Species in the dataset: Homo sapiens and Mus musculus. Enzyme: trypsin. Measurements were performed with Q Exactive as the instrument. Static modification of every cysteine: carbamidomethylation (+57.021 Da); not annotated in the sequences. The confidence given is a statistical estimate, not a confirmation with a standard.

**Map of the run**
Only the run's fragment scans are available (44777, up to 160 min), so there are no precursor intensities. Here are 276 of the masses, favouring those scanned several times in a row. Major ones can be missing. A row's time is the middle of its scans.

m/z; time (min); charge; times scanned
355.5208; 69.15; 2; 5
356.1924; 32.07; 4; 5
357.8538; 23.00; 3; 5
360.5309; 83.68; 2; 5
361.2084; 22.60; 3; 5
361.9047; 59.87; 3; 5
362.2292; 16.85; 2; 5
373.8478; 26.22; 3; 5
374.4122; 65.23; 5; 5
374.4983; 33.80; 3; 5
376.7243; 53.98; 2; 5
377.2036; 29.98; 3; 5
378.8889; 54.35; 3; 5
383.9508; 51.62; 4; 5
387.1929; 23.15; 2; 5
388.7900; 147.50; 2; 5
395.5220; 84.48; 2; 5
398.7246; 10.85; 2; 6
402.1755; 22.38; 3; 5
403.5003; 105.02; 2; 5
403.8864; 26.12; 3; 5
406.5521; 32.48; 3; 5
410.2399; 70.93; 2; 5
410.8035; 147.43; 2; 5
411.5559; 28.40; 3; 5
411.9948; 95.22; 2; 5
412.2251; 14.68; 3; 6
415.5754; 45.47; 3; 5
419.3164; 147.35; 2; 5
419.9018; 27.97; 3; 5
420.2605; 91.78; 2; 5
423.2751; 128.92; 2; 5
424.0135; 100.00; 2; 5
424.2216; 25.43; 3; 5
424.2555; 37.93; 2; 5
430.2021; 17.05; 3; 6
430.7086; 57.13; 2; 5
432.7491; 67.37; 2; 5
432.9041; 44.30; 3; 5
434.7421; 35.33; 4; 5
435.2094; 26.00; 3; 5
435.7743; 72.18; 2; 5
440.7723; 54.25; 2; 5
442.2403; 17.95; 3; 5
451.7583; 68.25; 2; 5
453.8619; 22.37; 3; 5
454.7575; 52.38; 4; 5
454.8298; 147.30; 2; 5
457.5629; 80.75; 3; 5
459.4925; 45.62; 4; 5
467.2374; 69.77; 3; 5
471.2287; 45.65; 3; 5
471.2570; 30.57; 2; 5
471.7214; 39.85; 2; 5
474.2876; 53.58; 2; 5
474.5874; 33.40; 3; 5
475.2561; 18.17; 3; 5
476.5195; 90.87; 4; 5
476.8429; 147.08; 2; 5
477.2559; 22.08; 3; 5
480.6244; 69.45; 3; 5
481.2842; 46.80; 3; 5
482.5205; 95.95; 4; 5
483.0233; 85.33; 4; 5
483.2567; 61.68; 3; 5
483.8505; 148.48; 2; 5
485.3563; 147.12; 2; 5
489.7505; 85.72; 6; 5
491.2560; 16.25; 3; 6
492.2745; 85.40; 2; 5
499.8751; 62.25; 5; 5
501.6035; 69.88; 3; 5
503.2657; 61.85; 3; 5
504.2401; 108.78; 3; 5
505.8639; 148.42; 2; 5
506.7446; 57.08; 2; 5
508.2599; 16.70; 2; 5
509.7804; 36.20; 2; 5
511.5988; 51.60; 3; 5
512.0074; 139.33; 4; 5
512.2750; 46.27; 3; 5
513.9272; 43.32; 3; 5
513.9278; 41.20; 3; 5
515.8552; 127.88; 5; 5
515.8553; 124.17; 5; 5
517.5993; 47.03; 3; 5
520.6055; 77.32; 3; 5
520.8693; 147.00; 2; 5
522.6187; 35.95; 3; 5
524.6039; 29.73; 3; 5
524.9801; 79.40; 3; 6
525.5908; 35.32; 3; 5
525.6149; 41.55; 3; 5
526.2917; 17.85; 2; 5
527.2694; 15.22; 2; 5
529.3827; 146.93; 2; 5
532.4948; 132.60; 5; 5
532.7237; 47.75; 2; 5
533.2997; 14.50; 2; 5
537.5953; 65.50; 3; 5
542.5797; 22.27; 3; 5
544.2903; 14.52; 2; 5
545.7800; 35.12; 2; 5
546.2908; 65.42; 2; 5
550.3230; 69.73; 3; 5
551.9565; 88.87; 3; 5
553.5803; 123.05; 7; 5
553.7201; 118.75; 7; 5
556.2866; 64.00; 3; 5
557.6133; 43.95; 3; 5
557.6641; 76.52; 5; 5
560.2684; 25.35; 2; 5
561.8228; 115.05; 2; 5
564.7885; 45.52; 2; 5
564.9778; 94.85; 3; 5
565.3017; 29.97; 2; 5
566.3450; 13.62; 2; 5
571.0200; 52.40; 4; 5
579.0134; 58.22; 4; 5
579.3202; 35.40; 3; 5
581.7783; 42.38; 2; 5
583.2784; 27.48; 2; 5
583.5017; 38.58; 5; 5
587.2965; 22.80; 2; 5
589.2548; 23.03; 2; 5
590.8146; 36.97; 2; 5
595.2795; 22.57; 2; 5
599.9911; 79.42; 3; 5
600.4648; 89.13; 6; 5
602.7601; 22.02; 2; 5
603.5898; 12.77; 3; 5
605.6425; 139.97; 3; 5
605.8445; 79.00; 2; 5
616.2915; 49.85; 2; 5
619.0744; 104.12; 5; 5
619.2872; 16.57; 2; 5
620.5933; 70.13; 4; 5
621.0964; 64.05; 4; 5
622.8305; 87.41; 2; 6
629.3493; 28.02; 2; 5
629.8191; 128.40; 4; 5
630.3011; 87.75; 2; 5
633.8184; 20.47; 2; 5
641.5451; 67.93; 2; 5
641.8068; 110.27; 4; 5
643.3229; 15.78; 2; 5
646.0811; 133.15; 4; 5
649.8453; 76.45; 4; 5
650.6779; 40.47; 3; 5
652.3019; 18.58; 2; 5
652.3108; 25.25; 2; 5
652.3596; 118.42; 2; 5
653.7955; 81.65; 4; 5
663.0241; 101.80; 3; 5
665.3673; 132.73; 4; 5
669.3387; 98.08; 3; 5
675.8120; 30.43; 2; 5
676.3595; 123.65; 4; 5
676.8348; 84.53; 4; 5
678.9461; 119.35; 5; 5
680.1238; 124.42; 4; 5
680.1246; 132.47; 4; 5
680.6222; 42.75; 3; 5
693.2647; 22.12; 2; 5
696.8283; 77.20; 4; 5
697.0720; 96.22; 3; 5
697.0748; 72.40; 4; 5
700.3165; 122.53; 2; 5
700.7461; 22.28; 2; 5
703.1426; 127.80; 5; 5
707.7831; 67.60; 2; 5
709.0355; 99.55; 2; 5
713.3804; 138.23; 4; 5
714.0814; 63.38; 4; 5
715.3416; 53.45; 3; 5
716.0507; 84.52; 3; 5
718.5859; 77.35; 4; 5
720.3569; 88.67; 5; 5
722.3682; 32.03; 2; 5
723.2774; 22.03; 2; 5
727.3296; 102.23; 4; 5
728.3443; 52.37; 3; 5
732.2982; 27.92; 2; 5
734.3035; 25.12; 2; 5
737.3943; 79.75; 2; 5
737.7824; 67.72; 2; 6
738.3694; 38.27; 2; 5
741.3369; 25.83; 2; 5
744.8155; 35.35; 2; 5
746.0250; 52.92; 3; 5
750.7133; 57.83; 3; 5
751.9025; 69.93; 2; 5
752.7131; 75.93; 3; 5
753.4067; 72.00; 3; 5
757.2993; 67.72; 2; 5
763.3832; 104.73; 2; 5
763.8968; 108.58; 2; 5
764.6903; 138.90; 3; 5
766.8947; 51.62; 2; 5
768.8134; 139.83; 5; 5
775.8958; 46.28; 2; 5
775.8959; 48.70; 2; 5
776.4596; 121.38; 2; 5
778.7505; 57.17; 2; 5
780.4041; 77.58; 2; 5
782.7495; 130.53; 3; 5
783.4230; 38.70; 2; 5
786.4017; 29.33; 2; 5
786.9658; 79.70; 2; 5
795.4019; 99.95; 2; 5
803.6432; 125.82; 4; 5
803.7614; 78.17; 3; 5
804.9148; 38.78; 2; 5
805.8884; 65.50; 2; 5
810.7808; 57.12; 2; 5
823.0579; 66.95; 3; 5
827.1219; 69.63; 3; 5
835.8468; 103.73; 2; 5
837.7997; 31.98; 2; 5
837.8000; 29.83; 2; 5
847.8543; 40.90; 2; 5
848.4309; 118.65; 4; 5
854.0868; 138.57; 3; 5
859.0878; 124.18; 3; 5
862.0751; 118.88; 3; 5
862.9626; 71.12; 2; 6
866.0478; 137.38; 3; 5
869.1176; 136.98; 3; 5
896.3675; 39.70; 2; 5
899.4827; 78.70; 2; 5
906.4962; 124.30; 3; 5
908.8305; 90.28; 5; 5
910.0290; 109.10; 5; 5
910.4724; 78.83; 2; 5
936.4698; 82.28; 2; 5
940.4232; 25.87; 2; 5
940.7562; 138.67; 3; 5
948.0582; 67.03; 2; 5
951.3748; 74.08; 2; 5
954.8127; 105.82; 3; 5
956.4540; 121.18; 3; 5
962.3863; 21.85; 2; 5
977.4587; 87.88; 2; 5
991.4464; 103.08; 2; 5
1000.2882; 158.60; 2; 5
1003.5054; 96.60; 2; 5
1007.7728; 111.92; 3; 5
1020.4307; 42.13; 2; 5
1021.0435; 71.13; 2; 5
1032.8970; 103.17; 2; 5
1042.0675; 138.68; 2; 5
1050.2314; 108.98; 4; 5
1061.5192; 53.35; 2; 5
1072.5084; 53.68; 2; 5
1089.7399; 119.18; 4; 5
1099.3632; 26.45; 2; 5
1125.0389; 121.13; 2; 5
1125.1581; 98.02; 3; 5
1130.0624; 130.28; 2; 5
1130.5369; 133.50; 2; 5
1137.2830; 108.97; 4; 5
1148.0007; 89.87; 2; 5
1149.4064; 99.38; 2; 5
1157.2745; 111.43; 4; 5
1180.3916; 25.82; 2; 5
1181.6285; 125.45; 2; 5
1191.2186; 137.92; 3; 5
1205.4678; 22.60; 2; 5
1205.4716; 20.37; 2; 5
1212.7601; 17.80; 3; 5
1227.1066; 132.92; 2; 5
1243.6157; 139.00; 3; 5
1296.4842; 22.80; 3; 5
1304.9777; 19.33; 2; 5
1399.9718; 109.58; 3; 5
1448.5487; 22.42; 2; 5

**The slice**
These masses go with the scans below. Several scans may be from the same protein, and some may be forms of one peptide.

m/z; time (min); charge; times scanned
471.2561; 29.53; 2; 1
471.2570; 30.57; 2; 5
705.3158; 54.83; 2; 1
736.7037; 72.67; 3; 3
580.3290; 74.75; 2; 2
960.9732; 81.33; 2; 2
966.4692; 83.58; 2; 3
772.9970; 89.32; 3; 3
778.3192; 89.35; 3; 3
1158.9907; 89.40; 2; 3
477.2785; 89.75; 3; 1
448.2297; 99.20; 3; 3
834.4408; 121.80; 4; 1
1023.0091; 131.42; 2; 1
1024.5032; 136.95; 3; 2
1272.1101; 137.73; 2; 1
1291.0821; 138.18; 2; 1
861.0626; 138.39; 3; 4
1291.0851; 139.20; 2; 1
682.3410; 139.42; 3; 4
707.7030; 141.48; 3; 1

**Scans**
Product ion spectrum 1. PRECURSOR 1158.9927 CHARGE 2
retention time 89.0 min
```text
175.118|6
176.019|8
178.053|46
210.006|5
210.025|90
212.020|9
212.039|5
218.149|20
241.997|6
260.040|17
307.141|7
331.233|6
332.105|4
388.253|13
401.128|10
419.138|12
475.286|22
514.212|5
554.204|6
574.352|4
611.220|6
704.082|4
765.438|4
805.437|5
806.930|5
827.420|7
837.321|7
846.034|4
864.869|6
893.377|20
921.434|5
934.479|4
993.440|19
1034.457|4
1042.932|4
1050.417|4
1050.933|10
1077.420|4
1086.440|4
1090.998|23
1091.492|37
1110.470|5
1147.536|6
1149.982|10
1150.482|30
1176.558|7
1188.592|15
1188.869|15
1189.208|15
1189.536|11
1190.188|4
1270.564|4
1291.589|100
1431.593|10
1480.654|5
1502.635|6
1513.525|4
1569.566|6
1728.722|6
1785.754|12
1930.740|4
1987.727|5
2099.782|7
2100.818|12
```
Assignment: SEDSIGPEAGCEEEGSSVSGLAK and a sodium ion in place of a proton (+21.982 Da), position not fixed by the fragments
Confidence in the match: 90%
Source protein: Clustered mitochondria protein homolog (Cluh, Q5SW19, Mus musculus)
Fragment matches:
218.149: y2+
331.233: y3+
332.105: b3+
388.253: y4+
401.128: b4-H2O+
419.138: b4+
475.286: y5+
514.212: b5-H2O+
574.352: y6+
805.437: y9+
864.869: y17++
893.377: y18++
934.479: y10+
993.440: y20++
1050.933: y21++
1149.982: precursor-H2O++
1150.482: precursor-NH3++
1431.593: y14+
1502.635: y15+
1569.566: b15+
1728.722: y17+
1785.754: y18+

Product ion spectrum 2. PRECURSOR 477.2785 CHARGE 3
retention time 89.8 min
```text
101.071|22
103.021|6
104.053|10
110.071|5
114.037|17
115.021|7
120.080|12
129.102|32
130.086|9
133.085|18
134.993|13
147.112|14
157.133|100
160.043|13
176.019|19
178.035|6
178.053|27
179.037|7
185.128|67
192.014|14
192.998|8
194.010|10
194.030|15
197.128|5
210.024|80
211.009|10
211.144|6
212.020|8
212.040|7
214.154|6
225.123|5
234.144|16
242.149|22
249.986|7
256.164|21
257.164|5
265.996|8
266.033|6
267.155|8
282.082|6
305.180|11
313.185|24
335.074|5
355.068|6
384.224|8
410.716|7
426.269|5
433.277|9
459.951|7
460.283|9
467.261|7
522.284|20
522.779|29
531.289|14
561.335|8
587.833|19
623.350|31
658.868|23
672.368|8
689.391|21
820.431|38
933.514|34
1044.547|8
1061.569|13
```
Assignment: LAALQLMQQKASK
Confidence in the match: 99%
Source protein: Clustered mitochondria protein homolog (Cluh, Q5SW19, Mus musculus)
Fragment matches:
101.071: imm Q
104.053: imm M
129.102: y1-H2O+
130.086: y1-NH3+
147.112: y1+
157.133: a2+
185.128: b2+
214.154: LQ-CO internal
234.144: y2+
242.149: LQ internal
256.164: b3+
305.180: y3+
313.185: ALQ internal
384.224: AALQ internal
410.716: y7++
426.269: ALQL internal
433.277: y4+
467.261: y8++
522.284: y9-H2O++
522.779: y9-NH3++
531.289: y9++
561.335: y5+
587.833: y10++
623.350: y11++
658.868: y12++
672.368: y6-NH3+
689.391: y6+
820.431: y7+
933.514: y8+
1044.547: y9-NH3+
1061.569: y9+

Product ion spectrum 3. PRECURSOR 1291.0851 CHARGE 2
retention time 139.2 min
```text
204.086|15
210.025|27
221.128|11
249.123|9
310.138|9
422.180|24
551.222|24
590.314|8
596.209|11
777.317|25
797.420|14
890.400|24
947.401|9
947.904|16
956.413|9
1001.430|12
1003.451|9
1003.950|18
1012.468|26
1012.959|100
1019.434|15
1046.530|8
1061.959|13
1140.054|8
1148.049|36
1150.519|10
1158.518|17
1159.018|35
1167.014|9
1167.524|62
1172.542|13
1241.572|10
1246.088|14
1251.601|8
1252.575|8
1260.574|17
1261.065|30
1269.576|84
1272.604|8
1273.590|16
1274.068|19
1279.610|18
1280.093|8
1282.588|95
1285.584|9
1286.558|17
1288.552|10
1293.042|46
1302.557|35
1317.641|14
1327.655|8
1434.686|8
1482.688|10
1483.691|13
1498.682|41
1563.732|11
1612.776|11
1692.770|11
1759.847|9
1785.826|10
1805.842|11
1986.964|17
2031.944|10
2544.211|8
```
Assignment: TFPPDLNFLPVPGEELPEECSR plus a calcium ion in place of two protons (+37.947 Da), site not determined
Confidence in the match: 40%
Could also be: other, 60%
Source protein: Clustered mitochondria protein homolog (Cluh, Q5SW19, Mus musculus), if the peptide is right
Fragment matches:
221.128: a2+
249.123: b2+
422.180: y3+
551.222: y4+
596.209: b5+
777.317: y6+
890.400: y7+
1001.430: y8-H2O+
1019.434: y8+
1158.518: y20-NH3++
1159.018: y20-NH3++ isotope
1167.014: y20++
1251.601: a11+
1279.610: b11+
1302.557: y11+
1498.682: y13+

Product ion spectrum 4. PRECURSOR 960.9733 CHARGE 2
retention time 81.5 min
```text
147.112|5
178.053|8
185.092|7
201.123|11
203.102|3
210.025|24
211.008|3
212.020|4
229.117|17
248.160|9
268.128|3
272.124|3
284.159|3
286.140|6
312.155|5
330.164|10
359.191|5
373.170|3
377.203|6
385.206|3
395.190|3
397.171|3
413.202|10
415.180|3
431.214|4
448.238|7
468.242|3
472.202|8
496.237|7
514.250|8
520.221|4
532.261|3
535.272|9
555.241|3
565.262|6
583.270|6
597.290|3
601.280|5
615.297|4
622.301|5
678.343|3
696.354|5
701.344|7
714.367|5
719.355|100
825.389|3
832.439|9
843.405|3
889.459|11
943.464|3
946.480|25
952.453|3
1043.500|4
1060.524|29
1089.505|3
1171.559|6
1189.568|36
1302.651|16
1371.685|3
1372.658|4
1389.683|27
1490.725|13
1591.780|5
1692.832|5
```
Assignment: VETTTSLENGGLPSSAETK
Confidence in the match: 99%
Source protein: Clustered mitochondria protein homolog (Cluh, Q5SW19, Mus musculus)
Fragment matches:
147.112: y1+
185.092: PS internal
201.123: a2+
203.102: TT internal
229.117: b2+
248.160: y2+
272.124: PSS internal
312.155: b3-H2O+
330.164: b3+
359.191: y3-H2O+
377.203: y3+
385.206: LPSS internal
413.202: b4-H2O+
431.214: b4+
448.238: y4+
472.202: PSSAE internal
514.250: b5-H2O+
532.261: b5+
535.272: y5+
601.280: b6-H2O+
622.301: y6+
701.344: y7-H2O+
714.367: b7-H2O+
719.355: y7+
832.439: y8+
843.405: b8-H2O+
889.459: y9+
946.480: y10+
952.453: precursor-NH3++
1043.500: y11-NH3+
1060.524: y11+
1089.505: b11+
1171.559: y12-H2O+
1189.568: y12+
1302.651: y13+
1371.685: y14-H2O+
1372.658: y14-NH3+
1389.683: y14+
1490.725: y15+
1591.780: y16+
1692.832: y17+

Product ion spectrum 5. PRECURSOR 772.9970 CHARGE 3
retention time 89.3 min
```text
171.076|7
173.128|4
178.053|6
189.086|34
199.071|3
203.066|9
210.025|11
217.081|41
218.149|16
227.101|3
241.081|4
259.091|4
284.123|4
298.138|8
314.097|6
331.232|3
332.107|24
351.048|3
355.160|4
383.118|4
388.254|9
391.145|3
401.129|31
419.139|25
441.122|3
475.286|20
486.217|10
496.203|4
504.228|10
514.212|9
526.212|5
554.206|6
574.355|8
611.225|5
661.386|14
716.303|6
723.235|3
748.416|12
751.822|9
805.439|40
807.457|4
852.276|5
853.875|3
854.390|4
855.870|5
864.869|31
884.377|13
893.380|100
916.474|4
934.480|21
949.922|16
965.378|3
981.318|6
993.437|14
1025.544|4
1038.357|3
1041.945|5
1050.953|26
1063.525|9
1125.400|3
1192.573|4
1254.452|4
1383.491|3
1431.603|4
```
Assignment: no peptide assigned

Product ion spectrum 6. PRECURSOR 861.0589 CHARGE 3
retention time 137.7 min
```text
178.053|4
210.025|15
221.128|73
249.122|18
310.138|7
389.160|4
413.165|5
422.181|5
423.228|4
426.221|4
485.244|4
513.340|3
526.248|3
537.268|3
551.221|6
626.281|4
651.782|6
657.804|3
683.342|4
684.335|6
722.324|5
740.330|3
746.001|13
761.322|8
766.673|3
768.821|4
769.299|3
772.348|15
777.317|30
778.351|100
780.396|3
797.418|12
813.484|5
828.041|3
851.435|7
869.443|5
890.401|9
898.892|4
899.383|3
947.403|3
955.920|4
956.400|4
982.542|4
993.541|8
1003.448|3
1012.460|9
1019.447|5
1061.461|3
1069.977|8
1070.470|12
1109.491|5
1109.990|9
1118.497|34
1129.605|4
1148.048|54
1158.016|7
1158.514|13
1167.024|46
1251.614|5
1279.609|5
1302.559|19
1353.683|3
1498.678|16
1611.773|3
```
Assignment: no confident match

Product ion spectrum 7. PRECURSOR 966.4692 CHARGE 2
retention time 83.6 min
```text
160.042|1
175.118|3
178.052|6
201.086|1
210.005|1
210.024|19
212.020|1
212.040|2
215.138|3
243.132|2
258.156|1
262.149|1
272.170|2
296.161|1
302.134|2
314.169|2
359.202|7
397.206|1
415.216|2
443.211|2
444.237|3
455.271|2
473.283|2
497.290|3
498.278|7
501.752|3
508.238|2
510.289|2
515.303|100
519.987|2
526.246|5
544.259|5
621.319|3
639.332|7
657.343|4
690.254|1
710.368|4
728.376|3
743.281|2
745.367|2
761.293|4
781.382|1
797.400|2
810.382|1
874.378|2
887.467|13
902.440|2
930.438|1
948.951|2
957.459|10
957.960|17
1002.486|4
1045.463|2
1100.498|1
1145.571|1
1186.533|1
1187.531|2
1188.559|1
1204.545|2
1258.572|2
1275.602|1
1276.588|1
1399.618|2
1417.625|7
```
Assignment: ELAETIASDDGTVDPRSR
Confidence in the match: 99%
Source protein: Clustered mitochondria protein homolog (Cluh, Q5SW19, Mus musculus)
Fragment matches:
175.118: y1+
201.086: AE internal
215.138: a2+
243.132: b2+
262.149: y2+
296.161: b3-H2O+
302.134: AET internal
314.169: b3+
415.216: a4+
443.211: b4+
497.290: y4-H2O+
498.278: y4-NH3+
501.752: y9++
515.303: y4+
526.246: b5-H2O+
544.259: b5+
639.332: b6-H2O+
657.343: b6+
710.368: b7-H2O+
728.376: b7+
745.367: y14++
797.400: b8-H2O+
887.467: y8+
902.440: a9+
930.438: b9+
957.459: precursor-H2O++
957.960: precursor-NH3++
1002.486: y9+
1045.463: b10+
1100.498: y10-NH3+
1186.533: y11-H2O+
1187.531: y11-NH3+
1204.545: y11+
1258.572: y12-NH3+
1399.618: b14-H2O+
1417.625: b14+

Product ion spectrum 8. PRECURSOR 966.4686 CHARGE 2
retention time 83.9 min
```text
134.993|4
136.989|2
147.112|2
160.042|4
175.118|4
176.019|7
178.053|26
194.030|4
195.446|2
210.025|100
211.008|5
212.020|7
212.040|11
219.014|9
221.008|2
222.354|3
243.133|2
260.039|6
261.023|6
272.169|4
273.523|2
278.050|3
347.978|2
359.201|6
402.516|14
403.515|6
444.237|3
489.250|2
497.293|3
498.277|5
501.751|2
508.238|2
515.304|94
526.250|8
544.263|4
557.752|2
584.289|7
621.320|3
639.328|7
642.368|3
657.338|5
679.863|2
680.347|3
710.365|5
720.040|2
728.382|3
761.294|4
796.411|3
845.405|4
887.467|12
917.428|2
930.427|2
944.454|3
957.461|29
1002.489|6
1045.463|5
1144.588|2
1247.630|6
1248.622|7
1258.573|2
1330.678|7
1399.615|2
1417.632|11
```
Same precursor as scan 7 and at about the same time. The peaks in common include scan 7's b9+, b10+, b14+, y1+, y4+, y8+, y9+ and y9++.
Assignment: ELAETIASDDGTVDPRSR
Confidence in the match: 90%
Source protein: Clustered mitochondria protein homolog (Cluh, Q5SW19, Mus musculus)
Fragment matches:
175.118: y1+
243.133: b2+
497.293: y4-H2O+
498.277: y4-NH3+
501.751: y9++
515.304: y4+
526.250: b5-H2O+
544.263: b5+
639.328: b6-H2O+
657.338: b6+
710.365: b7-H2O+
728.382: b7+
845.405: y16++
887.467: y8+
930.427: b9+
957.461: precursor-H2O++
1002.489: y9+
1045.463: b10+
1258.573: y12-NH3+
1399.615: b14-H2O+
1417.632: b14+

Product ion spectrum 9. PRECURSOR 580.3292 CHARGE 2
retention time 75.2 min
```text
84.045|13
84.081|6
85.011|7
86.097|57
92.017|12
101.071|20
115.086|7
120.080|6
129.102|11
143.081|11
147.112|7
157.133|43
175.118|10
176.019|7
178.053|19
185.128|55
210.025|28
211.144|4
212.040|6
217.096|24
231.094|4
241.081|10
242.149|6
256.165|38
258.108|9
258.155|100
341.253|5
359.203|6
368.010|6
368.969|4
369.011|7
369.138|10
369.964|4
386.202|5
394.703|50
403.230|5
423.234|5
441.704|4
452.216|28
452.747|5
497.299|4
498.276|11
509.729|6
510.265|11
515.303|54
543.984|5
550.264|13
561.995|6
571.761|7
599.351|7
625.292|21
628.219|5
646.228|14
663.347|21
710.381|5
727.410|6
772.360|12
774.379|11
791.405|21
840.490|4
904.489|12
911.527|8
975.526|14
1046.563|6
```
Compared with scan 2, this peptide measures about 270.17 Da lighter. Shared peaks include scan 2's b2+, b3+ and y1+. Moved by the same mass, divided by the ion's charge: scan 2's y7+ to 550.264 (y4+ here), y8+ to 663.347 (y5+ here), y9+ to 791.405 (y6+ here), y10++ to 452.747 (y7++ here).
Assignment: LAALQLM(+15.99)QQK
Confidence in the match: 99%
Source protein: Clustered mitochondria protein homolog (Cluh, Q5SW19, Mus musculus)
Fragment matches:
84.045: imm Q-NH3
84.081: imm K-NH3
86.097: imm L/I
101.071: imm Q
129.102: y1-H2O+
147.112: y1+
157.133: a2+
185.128: b2+
256.165: b3+
386.202: y3-NH3+
403.230: y3+
452.747: y7++
550.264: y4+
599.351: y5-CH4SO+
663.347: y5+
727.410: y6-CH4SO+
774.379: y6-NH3+
791.405: y6+
840.490: y7-CH4SO+
904.489: y7+
911.527: y8-CH4SO+
975.526: y8+
1046.563: y9+

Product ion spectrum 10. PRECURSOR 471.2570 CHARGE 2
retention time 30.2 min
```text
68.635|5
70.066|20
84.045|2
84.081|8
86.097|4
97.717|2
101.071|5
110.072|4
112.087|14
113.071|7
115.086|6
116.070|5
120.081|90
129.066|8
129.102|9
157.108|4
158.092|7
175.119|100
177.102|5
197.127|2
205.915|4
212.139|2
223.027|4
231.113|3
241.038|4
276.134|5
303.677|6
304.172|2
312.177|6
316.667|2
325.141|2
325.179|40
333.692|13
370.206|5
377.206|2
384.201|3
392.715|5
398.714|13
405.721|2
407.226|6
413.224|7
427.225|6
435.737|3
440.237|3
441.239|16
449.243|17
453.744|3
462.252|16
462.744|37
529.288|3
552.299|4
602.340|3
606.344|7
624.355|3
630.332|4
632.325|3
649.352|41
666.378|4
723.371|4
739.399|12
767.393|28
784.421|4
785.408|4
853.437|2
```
Assignment: AGFPRTHR
Confidence in the match: 98%
Source protein: Clustered mitochondria protein homolog (Cluh, Q5SW19, Mus musculus)
Fragment matches:
70.066: imm P
101.071: a2+
110.072: imm H
112.087: imm R-NH3
120.081: imm F
129.066: b2+
157.108: y1-H2O+
158.092: y1-NH3+
175.119: y1+
276.134: b3+
312.177: y2+
325.179: y5-NH3++
333.692: y5++
384.201: b7++
398.714: y6-NH3++
407.226: y6++
413.224: y3+
427.225: y7-NH3++
435.737: y7++
462.252: precursor-H2O++
462.744: precursor-NH3++
529.288: b5+
552.299: y4-NH3+
602.340: a6+
630.332: b6+
649.352: y5-NH3+
666.378: y5+
739.399: a7+
767.393: b7+
853.437: y7-NH3+

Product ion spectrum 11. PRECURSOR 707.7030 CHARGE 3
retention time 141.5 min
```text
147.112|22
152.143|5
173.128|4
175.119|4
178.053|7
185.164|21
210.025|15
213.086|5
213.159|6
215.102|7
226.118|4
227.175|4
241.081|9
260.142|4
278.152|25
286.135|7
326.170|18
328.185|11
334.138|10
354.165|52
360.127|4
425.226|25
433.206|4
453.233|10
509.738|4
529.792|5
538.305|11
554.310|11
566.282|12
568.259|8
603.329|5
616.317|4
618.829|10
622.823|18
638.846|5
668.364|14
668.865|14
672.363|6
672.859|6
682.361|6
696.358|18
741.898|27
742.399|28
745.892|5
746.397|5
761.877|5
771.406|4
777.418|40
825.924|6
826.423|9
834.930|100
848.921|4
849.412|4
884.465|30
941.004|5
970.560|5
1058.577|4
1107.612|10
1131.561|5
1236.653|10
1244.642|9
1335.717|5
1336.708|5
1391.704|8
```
Assignment: (-17.03)-QELVDAFVEHRYLLFMK
Confidence in the match: 99%
Source protein: Clustered mitochondria protein homolog (Cluh, Q5SW19, Mus musculus)
Fragment matches:
147.112: y1+
185.164: LV-CO internal
213.086: a2+
213.159: LV internal
215.102: VD internal
227.175: LL internal
241.081: b2+
260.142: y2-H2O+
278.152: y2+
326.170: a3+
328.185: LVD internal
334.138: DAF internal
354.165: b3+
433.206: VDAF internal
453.233: b4+
538.305: y4+
554.310: y8++
568.259: b5+
618.829: y9++
668.364: y10++
668.865: y10++ isotope
741.898: y11++
742.399: y11++ isotope
777.418: y12++
825.924: y13-H2O++
826.423: y13-NH3++
834.930: y13++
884.465: y14++
941.004: y15++
970.560: y7+
1107.612: y8+
1236.653: y9+
1335.717: y10+

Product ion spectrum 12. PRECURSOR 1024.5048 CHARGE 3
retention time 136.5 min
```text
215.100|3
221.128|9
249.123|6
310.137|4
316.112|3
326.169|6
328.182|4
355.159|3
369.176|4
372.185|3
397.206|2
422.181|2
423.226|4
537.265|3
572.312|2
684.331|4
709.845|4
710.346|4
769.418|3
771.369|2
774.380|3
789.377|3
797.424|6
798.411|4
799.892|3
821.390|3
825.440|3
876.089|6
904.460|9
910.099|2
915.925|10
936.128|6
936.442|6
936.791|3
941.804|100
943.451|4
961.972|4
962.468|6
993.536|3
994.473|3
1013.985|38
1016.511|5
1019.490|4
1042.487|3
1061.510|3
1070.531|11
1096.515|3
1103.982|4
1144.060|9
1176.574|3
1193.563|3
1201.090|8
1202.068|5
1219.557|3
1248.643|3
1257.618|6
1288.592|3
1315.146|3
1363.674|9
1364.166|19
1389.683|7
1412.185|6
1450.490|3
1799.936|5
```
Assignment: TFPPDLNFLPVPGEELPEECSRAGFPR
Confidence in the match: 90%
Source protein: Clustered mitochondria protein homolog (Cluh, Q5SW19, Mus musculus)
Fragment matches:
221.128: a2+
249.123: b2+
310.137: PPD internal
316.112: GEE internal
326.169: PDL internal
423.226: PPDL internal
537.265: PPDLN internal
684.331: PPDLNF internal
709.845: y12++
710.346: y12++ isotope
774.380: y13++
915.925: y16++
1013.985: y18++
1061.510: y9-H2O+
1070.531: y19++
1144.060: y20++
1201.090: y21++
1248.643: y22-H2O++
1257.618: y22++
1288.592: y11-NH3+
1315.146: y23++
1363.674: y24++
1364.166: y24++ isotope
1412.185: y25++

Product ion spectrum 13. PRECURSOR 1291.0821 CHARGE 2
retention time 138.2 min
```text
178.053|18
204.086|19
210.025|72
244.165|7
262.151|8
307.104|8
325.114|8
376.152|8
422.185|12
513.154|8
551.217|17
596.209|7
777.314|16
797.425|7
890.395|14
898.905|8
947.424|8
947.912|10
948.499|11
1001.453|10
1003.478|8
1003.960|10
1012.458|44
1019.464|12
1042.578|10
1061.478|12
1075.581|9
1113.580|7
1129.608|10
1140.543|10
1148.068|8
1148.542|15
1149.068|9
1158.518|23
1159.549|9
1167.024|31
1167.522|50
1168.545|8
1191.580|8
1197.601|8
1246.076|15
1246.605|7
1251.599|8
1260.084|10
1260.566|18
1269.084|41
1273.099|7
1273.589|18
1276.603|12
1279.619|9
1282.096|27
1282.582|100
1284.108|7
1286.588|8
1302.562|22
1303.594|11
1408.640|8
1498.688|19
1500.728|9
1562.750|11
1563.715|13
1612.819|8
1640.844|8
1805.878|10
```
Assignment: TFPPDLNFLPVPGEELPEECSR + a calcium ion in place of two protons (+37.947 Da) (site open)
Confidence in the match: 40%
Could also be: other, 60%
Source protein: Clustered mitochondria protein homolog (Cluh, Q5SW19, Mus musculus), if the peptide is right
Fragment matches:
262.151: y2+
422.185: y3+
551.217: y4+
596.209: b5+
777.314: y6+
890.395: y7+
1001.453: y8-H2O+
1019.464: y8+
1061.478: y18-NH3++
1158.518: y20-NH3++
1167.024: y20++
1167.522: y20++ isotope
1279.619: b11+
1282.096: precursor-H2O++
1282.582: precursor-NH3++
1302.562: y11+
1498.688: y13+
1562.750: b14+

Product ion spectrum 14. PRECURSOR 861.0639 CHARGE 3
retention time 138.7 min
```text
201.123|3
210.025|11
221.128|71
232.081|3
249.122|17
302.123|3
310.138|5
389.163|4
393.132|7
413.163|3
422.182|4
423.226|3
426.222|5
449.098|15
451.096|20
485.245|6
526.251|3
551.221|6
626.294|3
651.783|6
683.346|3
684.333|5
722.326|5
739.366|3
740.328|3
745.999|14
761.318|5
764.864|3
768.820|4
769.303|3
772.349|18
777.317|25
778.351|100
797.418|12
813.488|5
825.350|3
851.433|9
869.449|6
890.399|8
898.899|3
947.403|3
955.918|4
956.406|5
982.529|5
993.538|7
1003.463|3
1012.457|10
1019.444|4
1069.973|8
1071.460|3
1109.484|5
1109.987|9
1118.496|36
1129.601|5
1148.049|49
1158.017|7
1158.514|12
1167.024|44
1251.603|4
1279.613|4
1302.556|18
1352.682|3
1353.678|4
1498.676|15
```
Assignment: unknown

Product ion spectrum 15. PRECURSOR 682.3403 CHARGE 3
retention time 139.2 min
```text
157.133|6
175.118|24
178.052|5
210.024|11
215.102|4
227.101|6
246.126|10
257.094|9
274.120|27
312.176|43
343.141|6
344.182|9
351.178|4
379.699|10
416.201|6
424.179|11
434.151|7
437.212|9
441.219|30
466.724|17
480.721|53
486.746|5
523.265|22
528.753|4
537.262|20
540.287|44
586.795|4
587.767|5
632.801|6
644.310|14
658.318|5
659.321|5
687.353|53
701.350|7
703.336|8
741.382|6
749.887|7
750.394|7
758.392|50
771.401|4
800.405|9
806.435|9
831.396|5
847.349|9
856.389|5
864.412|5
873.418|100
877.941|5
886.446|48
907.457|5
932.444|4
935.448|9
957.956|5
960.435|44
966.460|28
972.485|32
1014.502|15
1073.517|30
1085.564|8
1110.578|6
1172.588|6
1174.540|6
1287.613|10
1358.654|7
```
Assignment: LCCLRQELVDAFVEHR
Confidence in the match: 99%
Source protein: Clustered mitochondria protein homolog (Cluh, Q5SW19, Mus musculus)
Fragment matches:
175.118: y1+
215.102: VD internal
246.126: a2+
274.120: b2+
312.176: y2+
344.182: y5++
379.699: y6++
416.201: b6++
434.151: b3+
437.212: y7++
441.219: y3+
480.721: b7++
486.746: y8++
523.265: y4-NH3+
528.753: b8-NH3++
537.262: b8++
540.287: y4+
586.795: b9++
644.310: b10++
687.353: y5+
703.336: b5+
749.887: y12++
750.394: y12++ isotope
758.392: y6+
806.435: y13++
831.396: b6+
856.389: y7-NH3+
873.418: y7+
886.446: y14++
932.444: a7+
957.956: y15-NH3++
960.435: b7+
966.460: y15++
972.485: y8+
1073.517: b8+
1085.564: y9+
1172.588: b9+
1287.613: b10+
1358.654: b11+

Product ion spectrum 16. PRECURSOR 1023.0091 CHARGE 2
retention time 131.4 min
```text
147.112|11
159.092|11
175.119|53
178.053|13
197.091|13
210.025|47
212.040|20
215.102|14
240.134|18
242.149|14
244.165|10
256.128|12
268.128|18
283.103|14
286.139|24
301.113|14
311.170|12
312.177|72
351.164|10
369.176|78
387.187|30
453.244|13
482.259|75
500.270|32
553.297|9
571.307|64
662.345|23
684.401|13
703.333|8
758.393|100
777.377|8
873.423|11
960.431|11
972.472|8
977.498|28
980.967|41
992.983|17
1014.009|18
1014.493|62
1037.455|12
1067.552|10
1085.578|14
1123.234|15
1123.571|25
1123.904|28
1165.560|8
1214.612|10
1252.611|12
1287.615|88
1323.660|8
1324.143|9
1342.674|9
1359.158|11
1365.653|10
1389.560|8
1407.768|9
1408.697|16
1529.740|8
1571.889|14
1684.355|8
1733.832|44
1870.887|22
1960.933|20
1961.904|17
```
Same neutral mass as scan 15, at another charge, but 8 min earlier. Shared peaks include that scan's b5+, b7+, b10+, y1+, y2+, y6+, y7+ and y9+.
Assignment: LCCLRQELVDAFVEHR
Confidence in the match: 99%
Source protein: Clustered mitochondria protein homolog (Cluh, Q5SW19, Mus musculus)
Fragment matches:
175.119: y1+
286.139: VDA internal
312.177: y2+
703.333: b5+
758.393: y6+
873.423: y7+
960.431: b7+
1014.493: precursor-NH3++
1067.552: y9-H2O+
1085.578: y9+
1214.612: y10+
1287.615: b10+
1342.674: y11+
1733.832: b14+
1870.887: b15+

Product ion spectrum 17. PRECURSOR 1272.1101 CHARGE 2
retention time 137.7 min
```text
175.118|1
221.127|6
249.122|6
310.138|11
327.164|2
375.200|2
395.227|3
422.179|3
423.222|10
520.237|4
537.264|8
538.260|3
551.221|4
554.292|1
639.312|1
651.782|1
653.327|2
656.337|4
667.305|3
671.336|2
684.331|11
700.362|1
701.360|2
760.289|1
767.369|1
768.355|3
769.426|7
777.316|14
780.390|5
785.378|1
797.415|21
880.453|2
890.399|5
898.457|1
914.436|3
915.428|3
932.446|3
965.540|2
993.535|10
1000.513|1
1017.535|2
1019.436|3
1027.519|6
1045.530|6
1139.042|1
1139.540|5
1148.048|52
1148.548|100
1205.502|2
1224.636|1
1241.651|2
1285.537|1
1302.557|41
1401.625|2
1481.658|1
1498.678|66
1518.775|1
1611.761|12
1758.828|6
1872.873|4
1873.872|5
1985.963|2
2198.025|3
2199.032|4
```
Compared with scan 12, the neutral mass is about 528.29 Da lighter. The peaks in common include that scan's b2+. Shifted by that mass, divided by the ion's charge: scan 12's y16++ to 651.782 (y11++ here), y25++ to 1148.048 (y20++ here).
Assignment: TFPPDLNFLPVPGEELPEECSR
Confidence in the match: 99%
Source protein: Clustered mitochondria protein homolog (Cluh, Q5SW19, Mus musculus)
Fragment matches:
175.118: y1+
221.127: a2+
249.122: b2+
310.138: PPD internal
375.200: LNF internal
422.179: y3+
423.222: PPDL internal
537.264: PPDLN internal
551.221: y4+
651.782: y11++
653.327: b6-H2O+
671.336: b6+
684.331: PPDLNF internal
700.362: PDLNFL internal
760.289: y6-NH3+
767.369: b7-H2O+
768.355: b7-NH3+
777.316: y6+
785.378: b7+
890.399: y7+
914.436: b8-H2O+
915.428: b8-NH3+
932.446: b8+
1017.535: a9+
1019.436: y8+
1027.519: b9-H2O+
1045.530: b9+
1139.042: y20-H2O++
1139.540: y20-NH3++
1148.048: y20++
1148.548: y20++ isotope
1205.502: y10+
1241.651: b11+
1285.537: y11-NH3+
1302.557: y11+
1401.625: y12+
1481.658: y13-NH3+
1498.678: y13+
1611.761: y14+
1758.828: y15+
1872.873: y16+
1873.872: y16+ isotope
1985.963: y17+
2198.025: y19+
2199.032: y19+ isotope

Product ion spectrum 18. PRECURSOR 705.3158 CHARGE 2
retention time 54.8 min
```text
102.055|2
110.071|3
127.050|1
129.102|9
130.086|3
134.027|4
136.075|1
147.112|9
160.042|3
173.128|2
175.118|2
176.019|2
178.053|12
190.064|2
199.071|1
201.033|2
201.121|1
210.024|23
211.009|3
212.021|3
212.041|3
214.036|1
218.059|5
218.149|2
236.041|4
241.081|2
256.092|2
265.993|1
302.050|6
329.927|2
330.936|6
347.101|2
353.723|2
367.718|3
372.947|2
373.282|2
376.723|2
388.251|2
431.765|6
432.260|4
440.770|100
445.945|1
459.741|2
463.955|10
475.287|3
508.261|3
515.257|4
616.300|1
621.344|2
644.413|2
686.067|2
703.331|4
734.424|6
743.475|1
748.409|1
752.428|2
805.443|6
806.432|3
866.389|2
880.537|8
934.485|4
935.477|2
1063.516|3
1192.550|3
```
Relative to scan 1, the neutral mass is about 907.35 Da lighter. Recurring here: that scan's y2+, y4+, y5+, y9+ and y10+.
Assignment: GCEEEGSSVSGLAK
Confidence in the match: 90%
Source protein: Clustered mitochondria protein homolog (Cluh, Q5SW19, Mus musculus)
Fragment matches:
102.055: imm E
129.102: y1-H2O+
130.086: y1-NH3+
147.112: y1+
190.064: a2+
201.121: y2-NH3+
218.059: b2+
218.149: y2+
347.101: b3+
388.251: y4+
475.287: y5+
748.409: y8+
805.443: y9+
934.485: y10+
1063.516: y11+
1192.550: y12+

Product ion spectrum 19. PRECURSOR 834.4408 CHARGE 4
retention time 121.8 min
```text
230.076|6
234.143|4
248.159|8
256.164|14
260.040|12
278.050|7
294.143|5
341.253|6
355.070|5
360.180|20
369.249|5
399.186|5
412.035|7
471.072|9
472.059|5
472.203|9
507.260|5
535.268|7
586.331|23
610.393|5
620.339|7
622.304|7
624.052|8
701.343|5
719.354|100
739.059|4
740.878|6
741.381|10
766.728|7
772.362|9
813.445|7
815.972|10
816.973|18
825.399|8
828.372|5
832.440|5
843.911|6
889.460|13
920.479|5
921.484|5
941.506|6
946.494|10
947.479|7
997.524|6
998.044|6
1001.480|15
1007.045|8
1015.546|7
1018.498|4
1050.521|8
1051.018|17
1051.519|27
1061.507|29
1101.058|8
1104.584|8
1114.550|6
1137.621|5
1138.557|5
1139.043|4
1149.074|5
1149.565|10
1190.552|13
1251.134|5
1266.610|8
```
Assignment: LAALQLMQQKASKVETTTSLEN(+0.98)GGLPSSAETK picked at isotope +2
Confidence in the match: 90%
Source protein: Clustered mitochondria protein homolog (Cluh, Q5SW19, Mus musculus)
Fragment matches:
230.076: N(+0.98)GG internal
248.159: y2+
256.164: b3+
341.253: a4+
360.180: y7++
369.249: b4+
472.203: PSSAE internal
535.268: y5+
610.393: b6+
622.304: y6+
701.343: y7-H2O+
719.354: y7+
832.440: y8+
889.460: y9+
946.494: y10+
1007.045: b19-NH3++
1015.546: b19++
1061.507: y11+
1190.552: y12+
1251.134: b24++

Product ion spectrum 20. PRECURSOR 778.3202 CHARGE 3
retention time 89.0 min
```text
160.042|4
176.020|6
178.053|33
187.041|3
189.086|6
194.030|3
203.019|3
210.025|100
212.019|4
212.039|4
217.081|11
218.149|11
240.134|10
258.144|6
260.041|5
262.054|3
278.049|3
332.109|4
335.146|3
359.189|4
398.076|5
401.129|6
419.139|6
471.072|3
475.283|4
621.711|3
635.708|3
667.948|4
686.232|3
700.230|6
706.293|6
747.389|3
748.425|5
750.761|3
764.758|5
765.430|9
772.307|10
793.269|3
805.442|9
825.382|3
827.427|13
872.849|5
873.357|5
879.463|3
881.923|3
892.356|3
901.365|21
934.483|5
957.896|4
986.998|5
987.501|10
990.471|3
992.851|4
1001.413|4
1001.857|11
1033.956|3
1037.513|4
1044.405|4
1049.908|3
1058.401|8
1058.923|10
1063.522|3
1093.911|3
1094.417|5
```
Against scan 1, this peptide measures about 15.97 Da heavier. The peaks in common include scan 1's b3+, b4+, y2+, y5+, y9+ and y10+. Shifted by that mass, divided by the ion's charge: scan 1's y17++ to 872.849, y18++ to 901.365, y20++ to 1001.413, y21++ to 1058.923.
Assignment: SEDSIGPEAGCEEEGSSVSGLAK and a potassium ion in place of a proton (+37.956 Da), position not fixed by the fragments
Confidence in the match: 90%
Source protein: Clustered mitochondria protein homolog (Cluh, Q5SW19, Mus musculus)
Fragment matches:
189.086: a2+
217.081: b2+
218.149: y2+
240.134: SIG-H2O internal
258.144: SIG internal
332.109: b3+
401.129: b4-H2O+
419.139: b4+
475.283: y5+
667.948: y20+++
706.293: y21+++
748.425: y8+
772.307: precursor-H2O+++
805.442: y9+
872.849: y17++
873.357: y17++ isotope
892.356: y18-H2O++
901.365: y18++
934.483: y10+
957.896: y19++
1001.413: y20++
1058.923: y21++
1063.522: y11+

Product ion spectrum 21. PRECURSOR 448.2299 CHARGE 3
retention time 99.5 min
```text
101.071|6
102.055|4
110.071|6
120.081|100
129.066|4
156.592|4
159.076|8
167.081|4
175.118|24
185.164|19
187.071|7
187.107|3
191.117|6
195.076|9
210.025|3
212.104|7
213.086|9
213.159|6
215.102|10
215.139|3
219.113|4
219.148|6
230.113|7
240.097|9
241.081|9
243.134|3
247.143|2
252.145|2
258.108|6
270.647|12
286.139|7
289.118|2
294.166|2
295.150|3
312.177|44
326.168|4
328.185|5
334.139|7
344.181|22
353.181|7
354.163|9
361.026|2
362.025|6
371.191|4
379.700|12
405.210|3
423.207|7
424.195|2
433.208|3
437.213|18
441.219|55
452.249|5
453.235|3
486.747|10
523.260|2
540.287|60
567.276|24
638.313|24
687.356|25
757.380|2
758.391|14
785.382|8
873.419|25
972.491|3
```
Against scan 15, the neutral mass is about 702.33 Da lighter. The peaks in common include that scan's y5+, y5++, y6+, y6++, y7+, y7++, y8+ and y8++. Shifted by that mass: scan 15's b7+ to 258.108 (b2+ here), b8+ to 371.191 (b3+ here).
Assignment: QELVDAFVEHR
Confidence in the match: 99%
Source protein: Clustered mitochondria protein homolog (Cluh, Q5SW19, Mus musculus)
Fragment matches:
101.071: a1+
102.055: imm E
110.071: imm H
120.081: imm F
156.592: y2++
159.076: DA-CO internal
175.118: y1+
185.164: LV-CO internal
187.071: DA internal
187.107: VD-CO internal
191.117: AF-CO internal
213.159: LV internal
215.102: VD internal
215.139: EL-CO internal
219.113: AF internal
219.148: FV-CO internal
230.113: a2+
240.097: b2-H2O+
241.081: b2-NH3+
243.134: EL internal
247.143: FV internal
258.108: b2+
270.647: y4++
286.139: VDA internal
294.166: y2-H2O+
295.150: y2-NH3+
312.177: y2+
328.185: LVD internal
334.139: DAF internal
344.181: y5++
353.181: b3-H2O+
354.163: b3-NH3+
371.191: b3+
379.700: y6++
423.207: y3-H2O+
424.195: y3-NH3+
433.208: VDAF internal
437.213: y7++
441.219: y3+
452.249: b4-H2O+
453.235: b4-NH3+
486.747: y8++
523.260: y4-NH3+
540.287: y4+
567.276: b5-H2O+
638.313: b6-H2O+
687.356: y5+
758.391: y6+
785.382: b7-H2O+
873.419: y7+
972.491: y8+

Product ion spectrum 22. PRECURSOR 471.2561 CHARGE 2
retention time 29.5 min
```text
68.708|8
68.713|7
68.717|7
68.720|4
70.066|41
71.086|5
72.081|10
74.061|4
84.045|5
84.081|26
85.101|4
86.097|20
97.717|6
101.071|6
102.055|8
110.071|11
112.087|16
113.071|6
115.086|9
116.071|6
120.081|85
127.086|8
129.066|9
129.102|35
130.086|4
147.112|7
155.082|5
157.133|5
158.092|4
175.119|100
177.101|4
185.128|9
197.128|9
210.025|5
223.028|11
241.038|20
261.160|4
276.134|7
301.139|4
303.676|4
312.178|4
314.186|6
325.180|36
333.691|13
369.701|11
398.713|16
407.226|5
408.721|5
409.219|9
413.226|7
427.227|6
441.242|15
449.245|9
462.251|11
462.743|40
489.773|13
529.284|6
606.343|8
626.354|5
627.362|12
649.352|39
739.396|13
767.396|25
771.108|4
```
The same precursor as scan 10. Shared peaks include that scan's b3+, b5+, b7+, y1+, y2+, y3+, y5++ and y6++.
Assignment: AGFPRTHR
Confidence in the match: 90%
Source protein: Clustered mitochondria protein homolog (Cluh, Q5SW19, Mus musculus)
Fragment matches:
70.066: imm P
74.061: imm T
101.071: a2+
110.071: imm H
112.087: imm R-NH3
120.081: imm F
129.066: b2+
158.092: y1-NH3+
175.119: y1+
276.134: b3+
312.178: y2+
325.180: y5-NH3++
333.691: y5++
398.713: y6-NH3++
407.226: y6++
413.226: y3+
427.227: y7-NH3++
462.251: precursor-H2O++
462.743: precursor-NH3++
529.284: b5+
649.352: y5-NH3+
739.396: a7+
767.396: b7+

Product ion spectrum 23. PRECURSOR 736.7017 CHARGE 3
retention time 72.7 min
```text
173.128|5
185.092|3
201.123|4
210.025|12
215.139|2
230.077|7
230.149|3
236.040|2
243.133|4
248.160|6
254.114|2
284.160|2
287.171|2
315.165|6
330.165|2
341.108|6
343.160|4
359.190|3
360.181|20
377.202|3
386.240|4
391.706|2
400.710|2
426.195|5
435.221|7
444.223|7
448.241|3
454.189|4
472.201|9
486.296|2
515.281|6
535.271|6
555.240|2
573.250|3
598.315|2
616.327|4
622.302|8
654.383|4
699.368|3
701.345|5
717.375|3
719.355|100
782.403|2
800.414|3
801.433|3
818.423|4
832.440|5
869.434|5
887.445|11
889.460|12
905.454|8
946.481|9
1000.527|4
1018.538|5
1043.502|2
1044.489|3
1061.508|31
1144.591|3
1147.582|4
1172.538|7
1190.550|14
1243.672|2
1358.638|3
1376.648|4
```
Against scan 4, this peptide measures about 287.15 Da heavier. Recurring here: that scan's y3+, y4+, y5+, y6+, y7+, y8+, y9+ and y10+. Moved by the same mass: that scan's b11+ to 1376.648 (b14+ here).
Assignment: ASKVETTTSLEN(+0.98)GGLPSSAETK
Confidence in the match: 99%
Source protein: Clustered mitochondria protein homolog (Cluh, Q5SW19, Mus musculus)
Fragment matches:
173.128: SL-CO internal
185.092: PS internal
201.123: SL internal
215.139: LE-CO internal
230.077: N(+0.98)GG internal
230.149: y2-H2O+
243.133: LE internal
248.160: y2+
287.171: b3+
330.165: VET internal
343.160: N(+0.98)GGL internal
359.190: b7++
360.181: y7++
377.202: y3+
386.240: b4+
400.710: b8-H2O++
444.223: b9-H2O++
448.241: y4+
472.201: PSSAE internal
515.281: b5+
535.271: y5+
573.250: PSSAET internal
598.315: b6-H2O+
616.327: b6+
622.302: y6+
699.368: b7-H2O+
701.345: y7-H2O+
717.375: b7+
719.355: y7+
800.414: b8-H2O+
818.423: b8+
832.440: y8+
887.445: b9-H2O+
889.460: y9+
905.454: b9+
946.481: y10+
1000.527: b10-H2O+
1018.538: b10+
1043.502: y11-H2O+
1044.489: y11-NH3+
1061.508: y11+
1147.582: b11+
1172.538: y12-H2O+
1190.550: y12+
1358.638: b14-H2O+
1376.648: b14+

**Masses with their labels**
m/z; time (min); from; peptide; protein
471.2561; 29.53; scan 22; AGFPRTHR; Cluh
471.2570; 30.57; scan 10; AGFPRTHR; Cluh
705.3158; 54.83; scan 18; GCEEEGSSVSGLAK; Cluh
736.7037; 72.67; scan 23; ASKVETTTSLEN(+0.98)GGLPSSAETK; Cluh
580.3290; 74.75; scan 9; LAALQLM(+15.99)QQK; Cluh
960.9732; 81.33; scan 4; VETTTSLENGGLPSSAETK; Cluh
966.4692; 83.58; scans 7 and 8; ELAETIASDDGTVDPRSR; Cluh
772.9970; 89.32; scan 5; not assigned; -
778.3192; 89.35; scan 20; SEDSIGPEAGCEEEGSSVSGLAK with a potassium ion in place of a proton (+37.956 Da) (unlocalised); Cluh
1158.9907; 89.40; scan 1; SEDSIGPEAGCEEEGSSVSGLAK plus a sodium ion in place of a proton (+21.982 Da), site not determined; Cluh
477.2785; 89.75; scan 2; LAALQLMQQKASK; Cluh
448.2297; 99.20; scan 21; QELVDAFVEHR; Cluh
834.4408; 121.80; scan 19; LAALQLMQQKASKVETTTSLEN(+0.98)GGLPSSAETK picked at isotope +2; Cluh
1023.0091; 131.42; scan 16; LCCLRQELVDAFVEHR; Cluh
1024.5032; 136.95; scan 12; TFPPDLNFLPVPGEELPEECSRAGFPR; Cluh
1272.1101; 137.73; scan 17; TFPPDLNFLPVPGEELPEECSR; Cluh
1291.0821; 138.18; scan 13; TFPPDLNFLPVPGEELPEECSR and a calcium ion in place of two protons (+37.947 Da), position not fixed by the fragments (only a guess); Cluh, if the peptide is right
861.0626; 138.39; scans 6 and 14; not assigned; -
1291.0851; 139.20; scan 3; TFPPDLNFLPVPGEELPEECSR with a calcium ion in place of two protons (+37.947 Da) (unlocalised) (only a guess); Cluh, if the peptide is right
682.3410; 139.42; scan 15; LCCLRQELVDAFVEHR; Cluh
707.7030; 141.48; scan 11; (-17.03)-QELVDAFVEHRYLLFMK; Cluh

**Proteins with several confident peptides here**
- Scans 1, 2, 4, 7, 8, 9, 10, 11, 12, 15, 16, 17, 18, 19, 20, 21, 22 and 23: 14 peptides of Clustered mitochondria protein homolog (Cluh, Q5SW19, Mus musculus). These scans cover residues 569-598, 601-677 and 680-697 of its 1315 residues. Scans 3 and 13 may belong here too.